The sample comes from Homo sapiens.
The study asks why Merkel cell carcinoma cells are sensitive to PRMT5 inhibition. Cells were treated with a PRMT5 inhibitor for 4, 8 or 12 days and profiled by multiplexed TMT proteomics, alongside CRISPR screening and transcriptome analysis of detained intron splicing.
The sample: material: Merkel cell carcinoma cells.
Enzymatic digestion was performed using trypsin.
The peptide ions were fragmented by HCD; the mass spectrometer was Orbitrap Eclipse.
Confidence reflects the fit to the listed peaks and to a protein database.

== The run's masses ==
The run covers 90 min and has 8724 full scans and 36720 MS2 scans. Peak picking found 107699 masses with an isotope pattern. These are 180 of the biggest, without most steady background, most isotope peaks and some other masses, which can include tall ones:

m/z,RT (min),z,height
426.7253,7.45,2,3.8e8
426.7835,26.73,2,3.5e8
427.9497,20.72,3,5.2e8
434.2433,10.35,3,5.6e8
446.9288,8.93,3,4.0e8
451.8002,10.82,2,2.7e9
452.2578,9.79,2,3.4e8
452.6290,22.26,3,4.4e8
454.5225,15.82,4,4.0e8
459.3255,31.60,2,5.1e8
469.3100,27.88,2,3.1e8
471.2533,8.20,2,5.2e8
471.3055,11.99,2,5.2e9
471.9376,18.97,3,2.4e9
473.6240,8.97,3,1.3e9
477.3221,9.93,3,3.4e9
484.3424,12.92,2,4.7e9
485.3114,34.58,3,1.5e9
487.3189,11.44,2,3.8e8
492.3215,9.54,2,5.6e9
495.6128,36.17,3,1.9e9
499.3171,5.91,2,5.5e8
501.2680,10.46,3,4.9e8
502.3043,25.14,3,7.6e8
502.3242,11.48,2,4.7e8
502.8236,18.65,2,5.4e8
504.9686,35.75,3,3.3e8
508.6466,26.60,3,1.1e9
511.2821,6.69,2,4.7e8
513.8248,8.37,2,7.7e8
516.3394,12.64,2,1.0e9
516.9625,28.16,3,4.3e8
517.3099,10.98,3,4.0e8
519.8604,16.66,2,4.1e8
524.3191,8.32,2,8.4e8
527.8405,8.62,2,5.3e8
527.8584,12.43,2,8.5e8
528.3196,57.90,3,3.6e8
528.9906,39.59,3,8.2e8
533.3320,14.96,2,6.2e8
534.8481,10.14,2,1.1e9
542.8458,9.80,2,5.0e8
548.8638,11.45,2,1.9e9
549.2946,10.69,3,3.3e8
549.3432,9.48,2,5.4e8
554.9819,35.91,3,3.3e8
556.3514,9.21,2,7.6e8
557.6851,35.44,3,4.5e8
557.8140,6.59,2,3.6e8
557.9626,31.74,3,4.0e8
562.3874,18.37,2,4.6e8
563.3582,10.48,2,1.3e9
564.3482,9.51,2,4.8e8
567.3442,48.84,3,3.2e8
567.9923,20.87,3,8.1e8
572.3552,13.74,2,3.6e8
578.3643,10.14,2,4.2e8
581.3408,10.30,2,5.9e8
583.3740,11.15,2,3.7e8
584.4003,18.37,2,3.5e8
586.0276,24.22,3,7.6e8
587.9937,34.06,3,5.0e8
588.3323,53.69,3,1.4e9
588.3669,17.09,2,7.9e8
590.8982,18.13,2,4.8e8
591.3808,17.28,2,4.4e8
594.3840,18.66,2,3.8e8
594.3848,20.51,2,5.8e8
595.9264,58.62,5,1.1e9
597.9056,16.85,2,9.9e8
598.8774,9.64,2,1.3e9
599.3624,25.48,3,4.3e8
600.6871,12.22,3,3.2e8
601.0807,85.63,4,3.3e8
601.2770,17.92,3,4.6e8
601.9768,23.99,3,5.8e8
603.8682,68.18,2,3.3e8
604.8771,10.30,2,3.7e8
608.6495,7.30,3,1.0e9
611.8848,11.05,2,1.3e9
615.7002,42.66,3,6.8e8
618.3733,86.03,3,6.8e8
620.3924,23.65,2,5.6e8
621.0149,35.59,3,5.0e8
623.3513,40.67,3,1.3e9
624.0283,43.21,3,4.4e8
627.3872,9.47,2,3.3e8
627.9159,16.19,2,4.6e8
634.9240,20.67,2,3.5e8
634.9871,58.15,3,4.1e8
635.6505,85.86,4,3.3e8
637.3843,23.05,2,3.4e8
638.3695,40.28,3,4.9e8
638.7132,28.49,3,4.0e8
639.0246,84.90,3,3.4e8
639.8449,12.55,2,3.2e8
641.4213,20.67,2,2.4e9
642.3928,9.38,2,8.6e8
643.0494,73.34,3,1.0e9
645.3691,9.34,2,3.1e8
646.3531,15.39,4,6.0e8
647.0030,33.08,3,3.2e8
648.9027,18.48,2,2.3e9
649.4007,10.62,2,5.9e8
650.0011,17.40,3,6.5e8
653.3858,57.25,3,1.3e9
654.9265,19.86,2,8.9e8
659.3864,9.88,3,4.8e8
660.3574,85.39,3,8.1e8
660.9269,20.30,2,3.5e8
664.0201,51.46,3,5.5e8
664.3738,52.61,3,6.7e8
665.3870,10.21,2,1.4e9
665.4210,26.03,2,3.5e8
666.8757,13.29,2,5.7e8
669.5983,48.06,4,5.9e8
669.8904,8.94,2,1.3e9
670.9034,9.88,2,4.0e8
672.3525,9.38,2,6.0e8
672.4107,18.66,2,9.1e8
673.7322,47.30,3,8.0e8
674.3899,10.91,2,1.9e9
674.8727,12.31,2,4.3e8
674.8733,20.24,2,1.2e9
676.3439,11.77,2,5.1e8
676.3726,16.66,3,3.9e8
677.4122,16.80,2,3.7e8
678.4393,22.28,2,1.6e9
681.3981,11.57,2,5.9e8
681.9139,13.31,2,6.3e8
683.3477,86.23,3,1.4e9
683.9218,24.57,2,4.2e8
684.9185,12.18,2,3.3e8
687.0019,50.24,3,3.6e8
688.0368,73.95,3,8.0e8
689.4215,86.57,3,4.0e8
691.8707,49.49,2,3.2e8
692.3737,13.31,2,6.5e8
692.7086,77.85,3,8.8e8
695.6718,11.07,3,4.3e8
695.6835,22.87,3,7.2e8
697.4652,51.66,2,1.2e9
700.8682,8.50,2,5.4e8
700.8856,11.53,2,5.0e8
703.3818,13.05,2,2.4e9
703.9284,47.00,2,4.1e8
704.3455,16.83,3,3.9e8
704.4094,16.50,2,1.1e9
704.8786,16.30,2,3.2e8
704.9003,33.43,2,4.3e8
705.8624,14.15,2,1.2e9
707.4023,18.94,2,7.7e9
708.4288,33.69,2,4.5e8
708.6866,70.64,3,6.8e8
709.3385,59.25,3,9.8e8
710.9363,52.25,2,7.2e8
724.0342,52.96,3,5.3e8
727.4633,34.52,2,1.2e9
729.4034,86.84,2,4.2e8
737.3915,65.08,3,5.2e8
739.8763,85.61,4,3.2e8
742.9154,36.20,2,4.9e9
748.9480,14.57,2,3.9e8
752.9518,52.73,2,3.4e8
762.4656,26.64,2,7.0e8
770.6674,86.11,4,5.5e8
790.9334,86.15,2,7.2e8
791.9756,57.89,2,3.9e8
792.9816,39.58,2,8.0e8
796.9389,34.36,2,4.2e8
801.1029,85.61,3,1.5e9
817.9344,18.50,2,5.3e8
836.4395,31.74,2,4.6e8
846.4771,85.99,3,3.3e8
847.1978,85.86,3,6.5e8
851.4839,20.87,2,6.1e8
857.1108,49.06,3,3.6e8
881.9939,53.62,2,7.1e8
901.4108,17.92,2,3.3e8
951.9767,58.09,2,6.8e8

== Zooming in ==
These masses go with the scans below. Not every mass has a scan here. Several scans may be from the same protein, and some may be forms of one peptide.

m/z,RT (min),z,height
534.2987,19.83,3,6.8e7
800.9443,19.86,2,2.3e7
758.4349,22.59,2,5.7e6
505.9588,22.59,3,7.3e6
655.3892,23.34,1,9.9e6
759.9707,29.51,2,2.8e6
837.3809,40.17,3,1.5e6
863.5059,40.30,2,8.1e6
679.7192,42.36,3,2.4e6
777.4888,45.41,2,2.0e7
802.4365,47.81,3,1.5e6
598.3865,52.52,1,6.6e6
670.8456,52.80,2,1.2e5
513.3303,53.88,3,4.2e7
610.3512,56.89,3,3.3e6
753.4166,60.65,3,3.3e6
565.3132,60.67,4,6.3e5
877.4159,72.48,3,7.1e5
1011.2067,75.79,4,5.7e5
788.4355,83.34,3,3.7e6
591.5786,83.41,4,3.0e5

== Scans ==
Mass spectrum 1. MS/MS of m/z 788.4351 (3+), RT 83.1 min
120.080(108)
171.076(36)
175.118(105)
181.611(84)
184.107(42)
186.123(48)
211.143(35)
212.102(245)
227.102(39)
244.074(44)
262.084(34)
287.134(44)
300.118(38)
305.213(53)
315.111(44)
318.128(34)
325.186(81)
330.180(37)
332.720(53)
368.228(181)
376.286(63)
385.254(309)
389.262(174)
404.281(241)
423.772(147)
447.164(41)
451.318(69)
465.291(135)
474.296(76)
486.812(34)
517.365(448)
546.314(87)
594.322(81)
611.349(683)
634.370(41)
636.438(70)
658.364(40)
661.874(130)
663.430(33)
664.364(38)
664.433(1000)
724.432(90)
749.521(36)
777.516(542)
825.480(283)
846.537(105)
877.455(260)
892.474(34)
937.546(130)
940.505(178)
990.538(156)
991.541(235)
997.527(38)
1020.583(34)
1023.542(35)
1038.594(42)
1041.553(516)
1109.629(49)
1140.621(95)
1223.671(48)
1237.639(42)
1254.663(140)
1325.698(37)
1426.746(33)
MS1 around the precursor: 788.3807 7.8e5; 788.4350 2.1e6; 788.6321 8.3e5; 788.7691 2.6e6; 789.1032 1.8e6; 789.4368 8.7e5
ID: [TMTpro]-VLFIC[Carbamidomethyl]TANVTDTIPEPLR
Match probability: 0.99
Protein: Lon protease homolog, mitochondrial (LONP1, P36776)
Marked peaks:
120.080	imm(F)
175.118	y1
211.143	IP internal
227.102	PE internal
244.074	C[Carbamidomethyl]T-H2O internal
262.084	C[Carbamidomethyl]T internal
287.134	TAN internal
300.118	TDT-H2O internal
305.213	tag ion
318.128	TDT internal
368.228	y3-NH3
376.286	a1
385.254	y3
404.281	b1
447.164	C[Carbamidomethyl]TAN internal
517.365	b2
594.322	y5-NH3
611.349	y5
636.438	a3
664.433	b3
724.432	y6
749.521	a4
777.516	b4
825.480	y7
937.546	b5
940.505	y8
1020.583	b6-H2O
1023.542	y9-H2O
1038.594	b6
1041.553	y9
1109.629	b7
1140.621	y10
1223.671	b8
1237.639	y11-NH3
1254.663	y11
1325.698	y12
1426.746	y13

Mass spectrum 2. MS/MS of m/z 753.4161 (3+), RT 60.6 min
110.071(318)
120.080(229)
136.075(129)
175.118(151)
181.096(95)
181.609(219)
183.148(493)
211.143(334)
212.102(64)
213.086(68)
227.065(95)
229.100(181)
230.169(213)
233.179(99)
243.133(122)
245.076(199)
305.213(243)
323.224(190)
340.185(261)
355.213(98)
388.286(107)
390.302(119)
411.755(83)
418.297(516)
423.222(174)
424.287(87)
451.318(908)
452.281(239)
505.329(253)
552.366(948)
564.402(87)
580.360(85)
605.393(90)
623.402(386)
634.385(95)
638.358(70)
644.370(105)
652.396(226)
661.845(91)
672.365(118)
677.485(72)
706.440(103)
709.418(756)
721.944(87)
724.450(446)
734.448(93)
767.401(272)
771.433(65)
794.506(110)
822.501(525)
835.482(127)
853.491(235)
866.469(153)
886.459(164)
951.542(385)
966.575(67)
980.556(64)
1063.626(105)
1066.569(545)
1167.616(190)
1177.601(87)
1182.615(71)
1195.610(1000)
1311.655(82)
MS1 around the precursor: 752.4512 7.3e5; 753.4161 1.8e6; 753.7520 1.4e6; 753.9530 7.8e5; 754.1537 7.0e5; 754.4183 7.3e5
ID: [TMTpro]-LSFGLEDEPLETATK[TMTpro]
Match probability: 0.99
Protein: Erlin-2 (ERLIN2, O94905)
Marked peaks:
120.080	imm(F)
183.148	PL-CO internal
211.143	PL internal
227.065	ED-H2O internal
243.133	LE internal
245.076	ED internal
305.213	tag ion
340.185	EPL internal
390.302	a1
418.297	b1
451.318	y1
505.329	b2
552.366	y2
605.393	y3-H2O
623.402	y3
634.385	b3-H2O
652.396	b3
706.440	y4-H2O
709.418	b4
724.450	y4
794.506	a5
822.501	b5
835.482	y5-H2O
853.491	y5
951.542	b6
966.575	y6
1063.626	y7
1066.569	b7
1167.616	a8
1177.601	b8-H2O
1195.610	b8

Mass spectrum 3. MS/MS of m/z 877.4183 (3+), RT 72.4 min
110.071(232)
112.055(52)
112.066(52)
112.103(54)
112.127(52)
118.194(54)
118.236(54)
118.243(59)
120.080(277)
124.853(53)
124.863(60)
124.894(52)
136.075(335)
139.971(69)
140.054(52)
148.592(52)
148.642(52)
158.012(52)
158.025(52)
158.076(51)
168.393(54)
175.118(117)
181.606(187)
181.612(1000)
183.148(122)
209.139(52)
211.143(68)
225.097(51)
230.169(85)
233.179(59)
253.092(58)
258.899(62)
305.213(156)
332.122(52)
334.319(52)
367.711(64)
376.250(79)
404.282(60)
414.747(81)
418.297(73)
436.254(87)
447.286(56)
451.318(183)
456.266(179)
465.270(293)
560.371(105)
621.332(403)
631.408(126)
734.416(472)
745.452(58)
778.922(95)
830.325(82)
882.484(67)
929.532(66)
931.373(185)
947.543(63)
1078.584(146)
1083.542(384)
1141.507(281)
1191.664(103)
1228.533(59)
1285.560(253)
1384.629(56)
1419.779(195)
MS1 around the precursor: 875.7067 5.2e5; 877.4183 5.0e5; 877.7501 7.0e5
ID: [TMTpro]-MGQLFSDYVGSPITC[Carbamidomethyl]TC[Carbamidomethyl]FSR
Match probability: 0.99
Protein: WD repeat domain-containing protein 83 (WDR83, Q9BRX9)
Marked peaks:
120.080	imm(F)
136.075	imm(Y)
175.118	y1
305.213	tag ion
436.254	b1
621.332	b3
734.416	b4
830.325	y6
931.373	y7
1083.542	b7
1141.507	y9
1228.533	y10
1285.560	y11
1384.629	y12

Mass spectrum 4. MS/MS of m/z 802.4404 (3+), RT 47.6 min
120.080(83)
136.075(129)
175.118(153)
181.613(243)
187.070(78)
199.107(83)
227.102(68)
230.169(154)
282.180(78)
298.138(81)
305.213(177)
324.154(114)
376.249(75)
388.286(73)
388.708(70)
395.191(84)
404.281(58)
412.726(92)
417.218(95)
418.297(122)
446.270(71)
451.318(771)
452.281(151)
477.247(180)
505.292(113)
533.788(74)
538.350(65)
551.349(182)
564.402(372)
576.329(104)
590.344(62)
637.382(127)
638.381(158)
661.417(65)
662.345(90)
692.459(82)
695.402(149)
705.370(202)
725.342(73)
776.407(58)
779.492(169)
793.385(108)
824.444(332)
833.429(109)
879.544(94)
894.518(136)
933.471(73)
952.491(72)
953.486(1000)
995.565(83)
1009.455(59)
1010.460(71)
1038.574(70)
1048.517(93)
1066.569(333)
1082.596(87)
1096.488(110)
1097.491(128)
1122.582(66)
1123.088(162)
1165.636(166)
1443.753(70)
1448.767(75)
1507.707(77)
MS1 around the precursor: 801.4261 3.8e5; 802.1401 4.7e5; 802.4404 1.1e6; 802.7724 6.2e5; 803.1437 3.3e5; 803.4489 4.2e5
ID: [TMTpro]-FVSGEEIVSASTDSQLK[TMTpro]
Match probability: 0.99
Protein: E3 ubiquitin-protein ligase COP1 (COP1, Q8NHY2)
Marked peaks:
120.080	imm(F)
187.070	GE internal
305.213	tag ion
451.318	y1
452.281	b1
551.349	b2
564.402	y2
638.381	b3
692.459	y3
695.402	b4
779.492	y4
824.444	b5
894.518	y5
953.486	b6
995.565	y6
1038.574	a7
1066.569	b7
1082.596	y7
1165.636	b8

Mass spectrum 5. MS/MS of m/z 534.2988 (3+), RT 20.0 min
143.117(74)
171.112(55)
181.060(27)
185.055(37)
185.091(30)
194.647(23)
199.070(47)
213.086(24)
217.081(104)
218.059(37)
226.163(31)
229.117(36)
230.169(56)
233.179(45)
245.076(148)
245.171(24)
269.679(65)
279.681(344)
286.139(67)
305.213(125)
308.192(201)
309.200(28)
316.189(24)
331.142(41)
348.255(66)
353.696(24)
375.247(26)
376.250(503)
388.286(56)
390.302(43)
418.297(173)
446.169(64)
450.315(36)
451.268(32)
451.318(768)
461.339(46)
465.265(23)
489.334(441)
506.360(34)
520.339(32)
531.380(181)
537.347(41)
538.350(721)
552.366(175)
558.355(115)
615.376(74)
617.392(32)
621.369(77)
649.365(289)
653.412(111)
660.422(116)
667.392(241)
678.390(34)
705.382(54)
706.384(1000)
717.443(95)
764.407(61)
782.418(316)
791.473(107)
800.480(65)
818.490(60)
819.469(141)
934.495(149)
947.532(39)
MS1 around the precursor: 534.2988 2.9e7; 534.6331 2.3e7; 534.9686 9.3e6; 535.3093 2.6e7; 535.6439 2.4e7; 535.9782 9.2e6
ID: [TMTpro]-ALC[Carbamidomethyl]GLDESK[TMTpro]
Match probability: 0.99
Protein: Lon protease homolog, mitochondrial (LONP1, P36776)
Marked peaks:
143.117	GL-CO internal
171.112	GL internal
199.070	ES-H2O internal
217.081	ES internal
218.059	C[Carbamidomethyl]G internal
226.163	y1^2+
229.117	LD internal
245.076	DE internal
269.679	y2^2+
286.139	GLD internal
305.213	tag ion
331.142	LC[Carbamidomethyl]G internal
348.255	a1
376.250	b1
446.169	C[Carbamidomethyl]GLD internal
451.318	y1
461.339	a2
489.334	b2
520.339	y2-H2O
538.350	y2
621.369	a3
649.365	b3
667.392	y3
678.390	a4
706.384	b4
764.407	y4-H2O
782.418	y4
791.473	a5
819.469	b5
934.495	b6

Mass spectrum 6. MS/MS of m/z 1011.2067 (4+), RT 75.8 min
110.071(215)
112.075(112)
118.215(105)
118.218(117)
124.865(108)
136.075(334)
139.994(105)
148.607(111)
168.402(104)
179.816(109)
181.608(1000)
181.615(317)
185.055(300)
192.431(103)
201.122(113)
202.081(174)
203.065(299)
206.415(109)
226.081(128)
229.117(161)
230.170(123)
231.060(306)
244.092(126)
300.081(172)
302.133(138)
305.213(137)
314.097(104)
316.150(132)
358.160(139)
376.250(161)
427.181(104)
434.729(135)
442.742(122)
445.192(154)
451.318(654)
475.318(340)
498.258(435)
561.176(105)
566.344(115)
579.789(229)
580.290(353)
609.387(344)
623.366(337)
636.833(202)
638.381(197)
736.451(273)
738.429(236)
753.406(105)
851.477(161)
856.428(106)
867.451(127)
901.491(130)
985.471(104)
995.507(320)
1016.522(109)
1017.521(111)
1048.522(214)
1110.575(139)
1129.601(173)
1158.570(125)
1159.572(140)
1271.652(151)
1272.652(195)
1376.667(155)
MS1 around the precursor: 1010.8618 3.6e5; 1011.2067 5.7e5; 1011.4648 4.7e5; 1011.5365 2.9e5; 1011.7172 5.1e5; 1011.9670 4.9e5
ID: DDSNESDVVESLDEIYHTGTFAQIHEMQDLGDK[TMTpro]
Match probability: 0.90
Protein: Lon protease homolog, mitochondrial (LONP1, P36776)
Marked peaks:
110.071	imm(H)
136.075	imm(Y)
203.065	a2
231.060	b2
300.081	b3-H2O
302.133	SDV internal
305.213	tag ion
316.150	VES internal
358.160	LDE internal
445.192	ESLD internal
451.318	y1
561.176	b5
566.344	y2
623.366	y3
736.451	y4
851.477	y5
1110.575	y7
1376.667	y9

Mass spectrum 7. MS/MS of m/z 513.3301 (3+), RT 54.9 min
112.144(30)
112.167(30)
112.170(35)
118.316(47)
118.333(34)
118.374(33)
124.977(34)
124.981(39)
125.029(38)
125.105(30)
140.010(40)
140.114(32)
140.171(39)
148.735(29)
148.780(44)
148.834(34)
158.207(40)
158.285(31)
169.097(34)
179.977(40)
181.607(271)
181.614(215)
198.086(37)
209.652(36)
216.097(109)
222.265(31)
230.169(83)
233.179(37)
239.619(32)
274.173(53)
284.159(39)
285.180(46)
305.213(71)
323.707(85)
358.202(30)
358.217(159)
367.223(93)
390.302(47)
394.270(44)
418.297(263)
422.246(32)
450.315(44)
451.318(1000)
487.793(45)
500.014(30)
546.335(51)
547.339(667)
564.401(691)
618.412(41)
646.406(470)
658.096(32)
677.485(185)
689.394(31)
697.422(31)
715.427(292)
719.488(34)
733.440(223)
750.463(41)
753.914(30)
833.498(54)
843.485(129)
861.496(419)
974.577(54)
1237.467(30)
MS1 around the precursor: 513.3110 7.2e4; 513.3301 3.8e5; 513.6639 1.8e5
ID: [TMTpro]-IEVSQLLK[TMTpro]
Match probability: 0.80
Competing matches: [TMTpro]-LEVSQILK[TMTpro], probability 0.20
The sequence fits with Ile and with Leu.
Protein: Leukocyte surface antigen CD47 (CD47, Q08722) (or a close relative)
Marked peaks for the first candidate:
198.086	SQ-H2O internal
216.097	SQ internal
305.213	tag ion
390.302	a1
418.297	b1
451.318	y1
547.339	b2
564.401	y2
618.412	a3
646.406	b3
677.485	y3
715.427	b4-H2O
733.440	b4
833.498	a5
843.485	b5-H2O
861.496	b5
974.577	b6

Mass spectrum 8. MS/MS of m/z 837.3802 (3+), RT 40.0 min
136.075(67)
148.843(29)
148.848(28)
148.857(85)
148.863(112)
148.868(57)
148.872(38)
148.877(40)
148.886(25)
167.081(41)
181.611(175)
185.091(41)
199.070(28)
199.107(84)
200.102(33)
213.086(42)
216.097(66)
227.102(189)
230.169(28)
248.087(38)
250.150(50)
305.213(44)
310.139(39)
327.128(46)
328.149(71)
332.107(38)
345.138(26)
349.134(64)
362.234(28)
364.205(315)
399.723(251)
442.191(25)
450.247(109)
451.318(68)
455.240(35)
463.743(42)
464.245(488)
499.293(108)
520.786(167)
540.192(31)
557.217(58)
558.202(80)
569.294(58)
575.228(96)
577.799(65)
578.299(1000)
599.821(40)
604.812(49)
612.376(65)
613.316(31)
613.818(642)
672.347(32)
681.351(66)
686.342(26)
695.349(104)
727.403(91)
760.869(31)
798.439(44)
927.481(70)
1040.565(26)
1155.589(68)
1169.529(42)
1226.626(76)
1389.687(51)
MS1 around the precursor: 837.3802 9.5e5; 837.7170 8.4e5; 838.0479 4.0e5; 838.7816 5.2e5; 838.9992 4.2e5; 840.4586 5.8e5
ID: [TMTpro]-GHLDAELDAYMAQTDPETND
Match probability: 0.99
Protein: Chromatin target of PRMT1 protein (CHTOP, Q9Y3Y2)
Marked peaks:
136.075	imm(Y)
185.091	DP-CO internal
199.107	PE-CO internal
200.102	AQ internal
213.086	DP internal
216.097	TN internal
227.102	PE internal
248.087	y2
250.150	b2^2+
305.213	tag ion
310.139	PET-H2O internal
327.128	QTD-H2O internal
328.149	PET internal
332.107	y3-NH3
345.138	QTD internal
349.134	y3
362.234	b1
364.205	b4^2+
399.723	b5^2+
442.191	QTDP internal
455.240	b6-H2O^2+
464.245	b6^2+
499.293	b2
520.786	b7^2+
557.217	y5-H2O
558.202	y5-NH3
569.294	b8-H2O^2+
575.228	y5
578.299	b8^2+
604.812	b9-H2O^2+
612.376	b3
613.818	b9^2+
686.342	b10-H2O^2+
695.349	b10^2+
727.403	b4
760.869	b11^2+
798.439	b5
927.481	b6
1040.565	b7
1155.589	b8
1226.626	b9
1389.687	b10

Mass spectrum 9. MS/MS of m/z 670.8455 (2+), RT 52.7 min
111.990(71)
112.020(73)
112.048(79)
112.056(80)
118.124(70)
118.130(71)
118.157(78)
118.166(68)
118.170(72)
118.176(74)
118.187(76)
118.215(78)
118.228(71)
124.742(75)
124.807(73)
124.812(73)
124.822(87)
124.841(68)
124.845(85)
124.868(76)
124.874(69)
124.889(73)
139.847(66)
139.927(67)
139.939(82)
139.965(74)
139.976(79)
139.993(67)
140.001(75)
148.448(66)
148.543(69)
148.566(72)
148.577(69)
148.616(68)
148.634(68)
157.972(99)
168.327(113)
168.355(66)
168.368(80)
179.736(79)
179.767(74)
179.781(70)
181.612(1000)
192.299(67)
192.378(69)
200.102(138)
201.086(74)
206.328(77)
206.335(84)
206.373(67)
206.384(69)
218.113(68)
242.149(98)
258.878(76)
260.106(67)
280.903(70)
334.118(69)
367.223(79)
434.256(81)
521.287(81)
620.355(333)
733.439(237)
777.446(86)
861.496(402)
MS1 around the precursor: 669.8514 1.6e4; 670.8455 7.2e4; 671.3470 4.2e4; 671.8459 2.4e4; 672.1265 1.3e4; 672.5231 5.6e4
ID: [TMTpro]-ESVLQMMQA
Match probability: 0.99
Protein: Lon protease homolog, mitochondrial (LONP1, P36776)
Marked peaks:
200.102	y2-H2O
201.086	y2-NH3
218.113	y2
434.256	b1
521.287	b2
620.355	b3
733.439	b4
861.496	b5

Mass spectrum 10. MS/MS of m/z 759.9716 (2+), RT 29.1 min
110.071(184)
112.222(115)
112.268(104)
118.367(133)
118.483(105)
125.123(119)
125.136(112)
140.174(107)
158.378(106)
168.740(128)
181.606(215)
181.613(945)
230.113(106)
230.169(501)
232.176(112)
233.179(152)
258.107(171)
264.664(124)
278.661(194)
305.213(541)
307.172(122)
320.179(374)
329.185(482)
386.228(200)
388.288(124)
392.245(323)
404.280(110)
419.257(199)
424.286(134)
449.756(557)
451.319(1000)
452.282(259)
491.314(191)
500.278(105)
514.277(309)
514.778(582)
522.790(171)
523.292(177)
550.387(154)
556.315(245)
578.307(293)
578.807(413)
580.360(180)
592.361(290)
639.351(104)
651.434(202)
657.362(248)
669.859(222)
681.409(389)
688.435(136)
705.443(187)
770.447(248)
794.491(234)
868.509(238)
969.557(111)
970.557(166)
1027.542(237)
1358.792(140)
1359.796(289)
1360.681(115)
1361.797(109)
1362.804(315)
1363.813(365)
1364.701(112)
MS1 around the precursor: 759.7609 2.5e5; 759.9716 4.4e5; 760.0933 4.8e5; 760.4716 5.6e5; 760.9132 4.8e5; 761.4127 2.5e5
ID: [TMTpro]-SVTLYTVK[TMTpro]
Match probability: 0.99
Protein: Neurolysin, mitochondrial (NLN, Q9BYT8)
Marked peaks:
305.213	tag ion
392.245	b1
451.319	y1
491.314	b2
550.387	y2
592.361	b3
651.434	y3
705.443	b4
868.509	b5
969.557	b6

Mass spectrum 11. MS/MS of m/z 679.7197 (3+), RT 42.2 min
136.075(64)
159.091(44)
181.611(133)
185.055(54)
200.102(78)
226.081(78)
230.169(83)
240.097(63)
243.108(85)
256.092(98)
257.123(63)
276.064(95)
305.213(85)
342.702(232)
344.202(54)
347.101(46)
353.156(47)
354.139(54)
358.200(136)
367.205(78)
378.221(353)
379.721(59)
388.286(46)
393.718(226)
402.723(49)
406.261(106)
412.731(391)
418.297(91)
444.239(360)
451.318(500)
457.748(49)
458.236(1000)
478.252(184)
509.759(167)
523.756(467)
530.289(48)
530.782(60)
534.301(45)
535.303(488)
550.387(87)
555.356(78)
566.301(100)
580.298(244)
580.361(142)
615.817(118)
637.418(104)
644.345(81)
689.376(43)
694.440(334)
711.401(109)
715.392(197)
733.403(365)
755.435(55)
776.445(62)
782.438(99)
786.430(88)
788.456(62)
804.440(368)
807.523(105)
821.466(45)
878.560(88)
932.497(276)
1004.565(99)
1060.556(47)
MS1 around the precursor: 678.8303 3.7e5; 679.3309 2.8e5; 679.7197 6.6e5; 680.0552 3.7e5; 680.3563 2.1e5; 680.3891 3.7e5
ID: [TMTpro]-IHEAC[Carbamidomethyl]MLALGSVK[TMTpro]
Match probability: 0.99
Protein: Importin-9 (IPO9, Q96P70)
Marked peaks:
305.213	tag ion
342.702	b3^2+
378.221	b4^2+
418.297	b1
451.318	y1
458.236	b5^2+
523.756	b6^2+
550.387	y2
555.356	b2
580.298	b7^2+
615.817	b8^2+
637.418	y3
694.440	y4
755.435	b4
807.523	y5
878.560	y6

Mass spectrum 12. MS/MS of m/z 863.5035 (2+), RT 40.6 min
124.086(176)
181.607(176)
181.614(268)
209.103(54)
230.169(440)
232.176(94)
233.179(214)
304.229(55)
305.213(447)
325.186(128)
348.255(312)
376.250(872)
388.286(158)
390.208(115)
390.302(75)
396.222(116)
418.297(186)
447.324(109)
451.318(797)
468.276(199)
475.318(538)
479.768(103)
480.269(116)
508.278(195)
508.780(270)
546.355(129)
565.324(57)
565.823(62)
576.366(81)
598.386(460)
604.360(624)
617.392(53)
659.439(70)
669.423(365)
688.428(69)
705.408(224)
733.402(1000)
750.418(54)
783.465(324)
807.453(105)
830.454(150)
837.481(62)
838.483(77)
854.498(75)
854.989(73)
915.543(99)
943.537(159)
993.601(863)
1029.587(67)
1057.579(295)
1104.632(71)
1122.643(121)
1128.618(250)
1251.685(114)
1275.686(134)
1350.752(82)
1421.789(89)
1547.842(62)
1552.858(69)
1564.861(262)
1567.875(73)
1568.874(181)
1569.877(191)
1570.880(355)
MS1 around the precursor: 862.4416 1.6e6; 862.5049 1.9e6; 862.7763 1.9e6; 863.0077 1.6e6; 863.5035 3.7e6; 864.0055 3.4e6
ID: [TMTpro]-AVEEPLNAFK[TMTpro]
Match probability: 0.99
Protein: Leukocyte surface antigen CD47 (CD47, Q08722)
Marked peaks:
305.213	tag ion
325.186	PLN internal
348.255	a1
376.250	b1
396.222	PLNA internal
447.324	a2
451.318	y1
475.318	b2
576.366	a3
598.386	y2
604.360	b3
669.423	y3
705.408	a4
733.402	b4
783.465	y4
830.454	b5
854.498	precursor-H2O^2+
854.989	precursor-NH3^2+
915.543	a6
943.537	b6
993.601	y6
1029.587	a7
1057.579	b7
1104.632	y7-H2O
1122.643	y7
1128.618	b8
1251.685	y8
1275.686	b9
1350.752	y9

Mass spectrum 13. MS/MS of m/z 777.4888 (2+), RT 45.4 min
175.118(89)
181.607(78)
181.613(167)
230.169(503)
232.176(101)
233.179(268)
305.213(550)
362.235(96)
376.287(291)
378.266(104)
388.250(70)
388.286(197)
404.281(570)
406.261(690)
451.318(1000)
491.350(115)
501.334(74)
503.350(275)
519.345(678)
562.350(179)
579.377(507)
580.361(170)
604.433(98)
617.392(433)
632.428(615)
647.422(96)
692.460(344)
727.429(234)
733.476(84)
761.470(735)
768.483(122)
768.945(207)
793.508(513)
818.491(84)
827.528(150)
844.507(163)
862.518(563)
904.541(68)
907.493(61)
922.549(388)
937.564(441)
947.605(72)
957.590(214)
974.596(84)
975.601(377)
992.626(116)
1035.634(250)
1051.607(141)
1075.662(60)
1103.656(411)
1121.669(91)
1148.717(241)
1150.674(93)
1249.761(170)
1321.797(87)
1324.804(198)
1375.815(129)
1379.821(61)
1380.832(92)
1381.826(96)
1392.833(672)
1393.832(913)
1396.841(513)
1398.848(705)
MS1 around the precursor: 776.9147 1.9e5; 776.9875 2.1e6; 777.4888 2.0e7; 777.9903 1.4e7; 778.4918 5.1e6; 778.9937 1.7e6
ID: [TMTpro]-TLLETLQK[TMTpro]
Match probability: 0.99
Protein: Prenylcysteine oxidase 1 (PCYOX1, Q9UHG3)
Marked peaks:
305.213	tag ion
378.266	a1
388.250	y4-H2O^2+
406.261	b1
451.318	y1
491.350	a2
501.334	b2-H2O
519.345	b2
562.350	y2-NH3
579.377	y2
604.433	a3
632.428	b3
692.460	y3
733.476	a4
761.470	b4
768.483	precursor-H2O^2+
793.508	y4
844.507	b5-H2O
862.518	b5
904.541	y5-H2O
922.549	y5
947.605	a6
957.590	b6-H2O
975.601	b6
1035.634	y6
1075.662	a7
1103.656	b7
1148.717	y7
Likely co-fragmented peptide: [TMTpro]-VVNPLFEK[TMTpro] (2+), giving b2 503.350, y2 580.361, b3 617.392, y3 727.429, b5 827.528, y5 937.564, b6 974.596, y6 1051.607, y7 1150.674

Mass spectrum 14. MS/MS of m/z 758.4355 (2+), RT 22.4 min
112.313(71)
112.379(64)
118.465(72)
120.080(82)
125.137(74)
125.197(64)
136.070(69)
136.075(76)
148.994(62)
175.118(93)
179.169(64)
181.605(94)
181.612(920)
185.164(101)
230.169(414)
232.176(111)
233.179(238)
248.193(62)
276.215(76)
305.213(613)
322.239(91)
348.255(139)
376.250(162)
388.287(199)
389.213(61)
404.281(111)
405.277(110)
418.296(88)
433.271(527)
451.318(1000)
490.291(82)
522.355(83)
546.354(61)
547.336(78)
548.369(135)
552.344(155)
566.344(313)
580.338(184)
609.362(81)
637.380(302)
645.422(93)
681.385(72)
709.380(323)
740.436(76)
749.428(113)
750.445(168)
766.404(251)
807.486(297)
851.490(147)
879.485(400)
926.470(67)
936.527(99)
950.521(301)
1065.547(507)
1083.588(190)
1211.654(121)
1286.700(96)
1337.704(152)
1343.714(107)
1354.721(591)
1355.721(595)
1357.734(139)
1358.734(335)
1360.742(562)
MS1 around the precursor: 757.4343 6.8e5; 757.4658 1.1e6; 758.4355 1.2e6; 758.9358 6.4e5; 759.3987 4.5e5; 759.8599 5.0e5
ID: [TMTpro]-QFEGLADK[TMTpro]
Match probability: 0.99
Protein: Erlin-2 (ERLIN2, O94905)
Marked peaks:
120.080	imm(F)
305.213	tag ion
405.277	a1
433.271	b1
451.318	y1
552.344	a2
566.344	y2
580.338	b2
637.380	y3
681.385	a3
709.380	b3
749.428	precursor-H2O^2+
766.404	b4
807.486	y5
851.490	a5
879.485	b5
936.527	y6
950.521	b6
1065.547	b7
1083.588	y7

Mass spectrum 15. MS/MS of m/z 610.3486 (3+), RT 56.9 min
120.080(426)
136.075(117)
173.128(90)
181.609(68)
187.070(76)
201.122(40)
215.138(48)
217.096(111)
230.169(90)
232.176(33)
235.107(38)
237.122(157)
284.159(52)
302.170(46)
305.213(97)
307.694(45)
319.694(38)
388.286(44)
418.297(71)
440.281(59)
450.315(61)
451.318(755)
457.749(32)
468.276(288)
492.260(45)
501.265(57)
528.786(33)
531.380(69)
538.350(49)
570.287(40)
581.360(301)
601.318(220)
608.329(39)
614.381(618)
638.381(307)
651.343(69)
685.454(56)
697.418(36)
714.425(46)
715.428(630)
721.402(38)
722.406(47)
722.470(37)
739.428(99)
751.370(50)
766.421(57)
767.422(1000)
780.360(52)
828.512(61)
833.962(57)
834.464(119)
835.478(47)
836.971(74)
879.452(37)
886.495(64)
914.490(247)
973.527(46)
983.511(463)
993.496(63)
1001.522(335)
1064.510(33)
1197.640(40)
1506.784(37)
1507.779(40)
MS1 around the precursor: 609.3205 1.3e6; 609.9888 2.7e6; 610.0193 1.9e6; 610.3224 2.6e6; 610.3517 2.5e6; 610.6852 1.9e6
ID: no confident match

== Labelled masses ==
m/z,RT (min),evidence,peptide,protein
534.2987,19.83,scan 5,[TMTpro]-ALC[Carbamidomethyl]GLDESK[TMTpro],LONP1
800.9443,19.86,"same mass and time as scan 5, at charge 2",[TMTpro]-ALC[Carbamidomethyl]GLDESK[TMTpro],LONP1
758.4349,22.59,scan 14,[TMTpro]-QFEGLADK[TMTpro],ERLIN2
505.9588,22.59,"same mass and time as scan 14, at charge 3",[TMTpro]-QFEGLADK[TMTpro],ERLIN2
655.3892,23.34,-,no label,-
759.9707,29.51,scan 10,[TMTpro]-SVTLYTVK[TMTpro],NLN
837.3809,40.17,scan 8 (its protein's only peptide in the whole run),[TMTpro]-GHLDAELDAYMAQTDPETND,CHTOP (rests on one peptide)
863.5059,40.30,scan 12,[TMTpro]-AVEEPLNAFK[TMTpro],CD47
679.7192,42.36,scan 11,[TMTpro]-IHEAC[Carbamidomethyl]MLALGSVK[TMTpro],IPO9
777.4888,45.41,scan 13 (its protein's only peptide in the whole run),[TMTpro]-TLLETLQK[TMTpro],PCYOX1 (rests on one peptide)
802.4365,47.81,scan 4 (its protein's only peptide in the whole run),[TMTpro]-FVSGEEIVSASTDSQLK[TMTpro],COP1 (rests on one peptide)
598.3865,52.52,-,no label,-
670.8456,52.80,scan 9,[TMTpro]-ESVLQMMQA,LONP1
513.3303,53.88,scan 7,[TMTpro]-IEVSQLLK[TMTpro] (I or L uncertain),CD47 (or a close relative)
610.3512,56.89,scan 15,no label,-
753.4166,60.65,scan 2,[TMTpro]-LSFGLEDEPLETATK[TMTpro],ERLIN2
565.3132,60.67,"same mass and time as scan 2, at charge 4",[TMTpro]-LSFGLEDEPLETATK[TMTpro],ERLIN2
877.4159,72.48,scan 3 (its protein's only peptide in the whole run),[TMTpro]-MGQLFSDYVGSPITC[Carbamidomethyl]TC[Carbamidomethyl]FSR,WDR83 (rests on one peptide)
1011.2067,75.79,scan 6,DDSNESDVVESLDEIYHTGTFAQIHEMQDLGDK[TMTpro],LONP1
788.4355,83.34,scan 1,[TMTpro]-VLFIC[Carbamidomethyl]TANVTDTIPEPLR,LONP1
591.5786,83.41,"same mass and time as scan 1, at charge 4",[TMTpro]-VLFIC[Carbamidomethyl]TANVTDTIPEPLR,LONP1

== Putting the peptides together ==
- Scans 1, 5, 6 and 9: 4 peptides of Lon protease homolog, mitochondrial (LONP1, P36776). These scans cover residues 171-203, 312-320, 633-650 and 680-688 of its 959 residues.
- Scans 2 and 14: 2 peptides of Erlin-2 (ERLIN2, O94905). These scans cover residues 315-337 of its 339 residues.
- Scans 7 and 12: 2 peptides of Leukocyte surface antigen CD47 (CD47, Q08722). These scans cover residues 86-93 and 305-314 of its 323 residues. 1 of the peptides could also come from a close relative.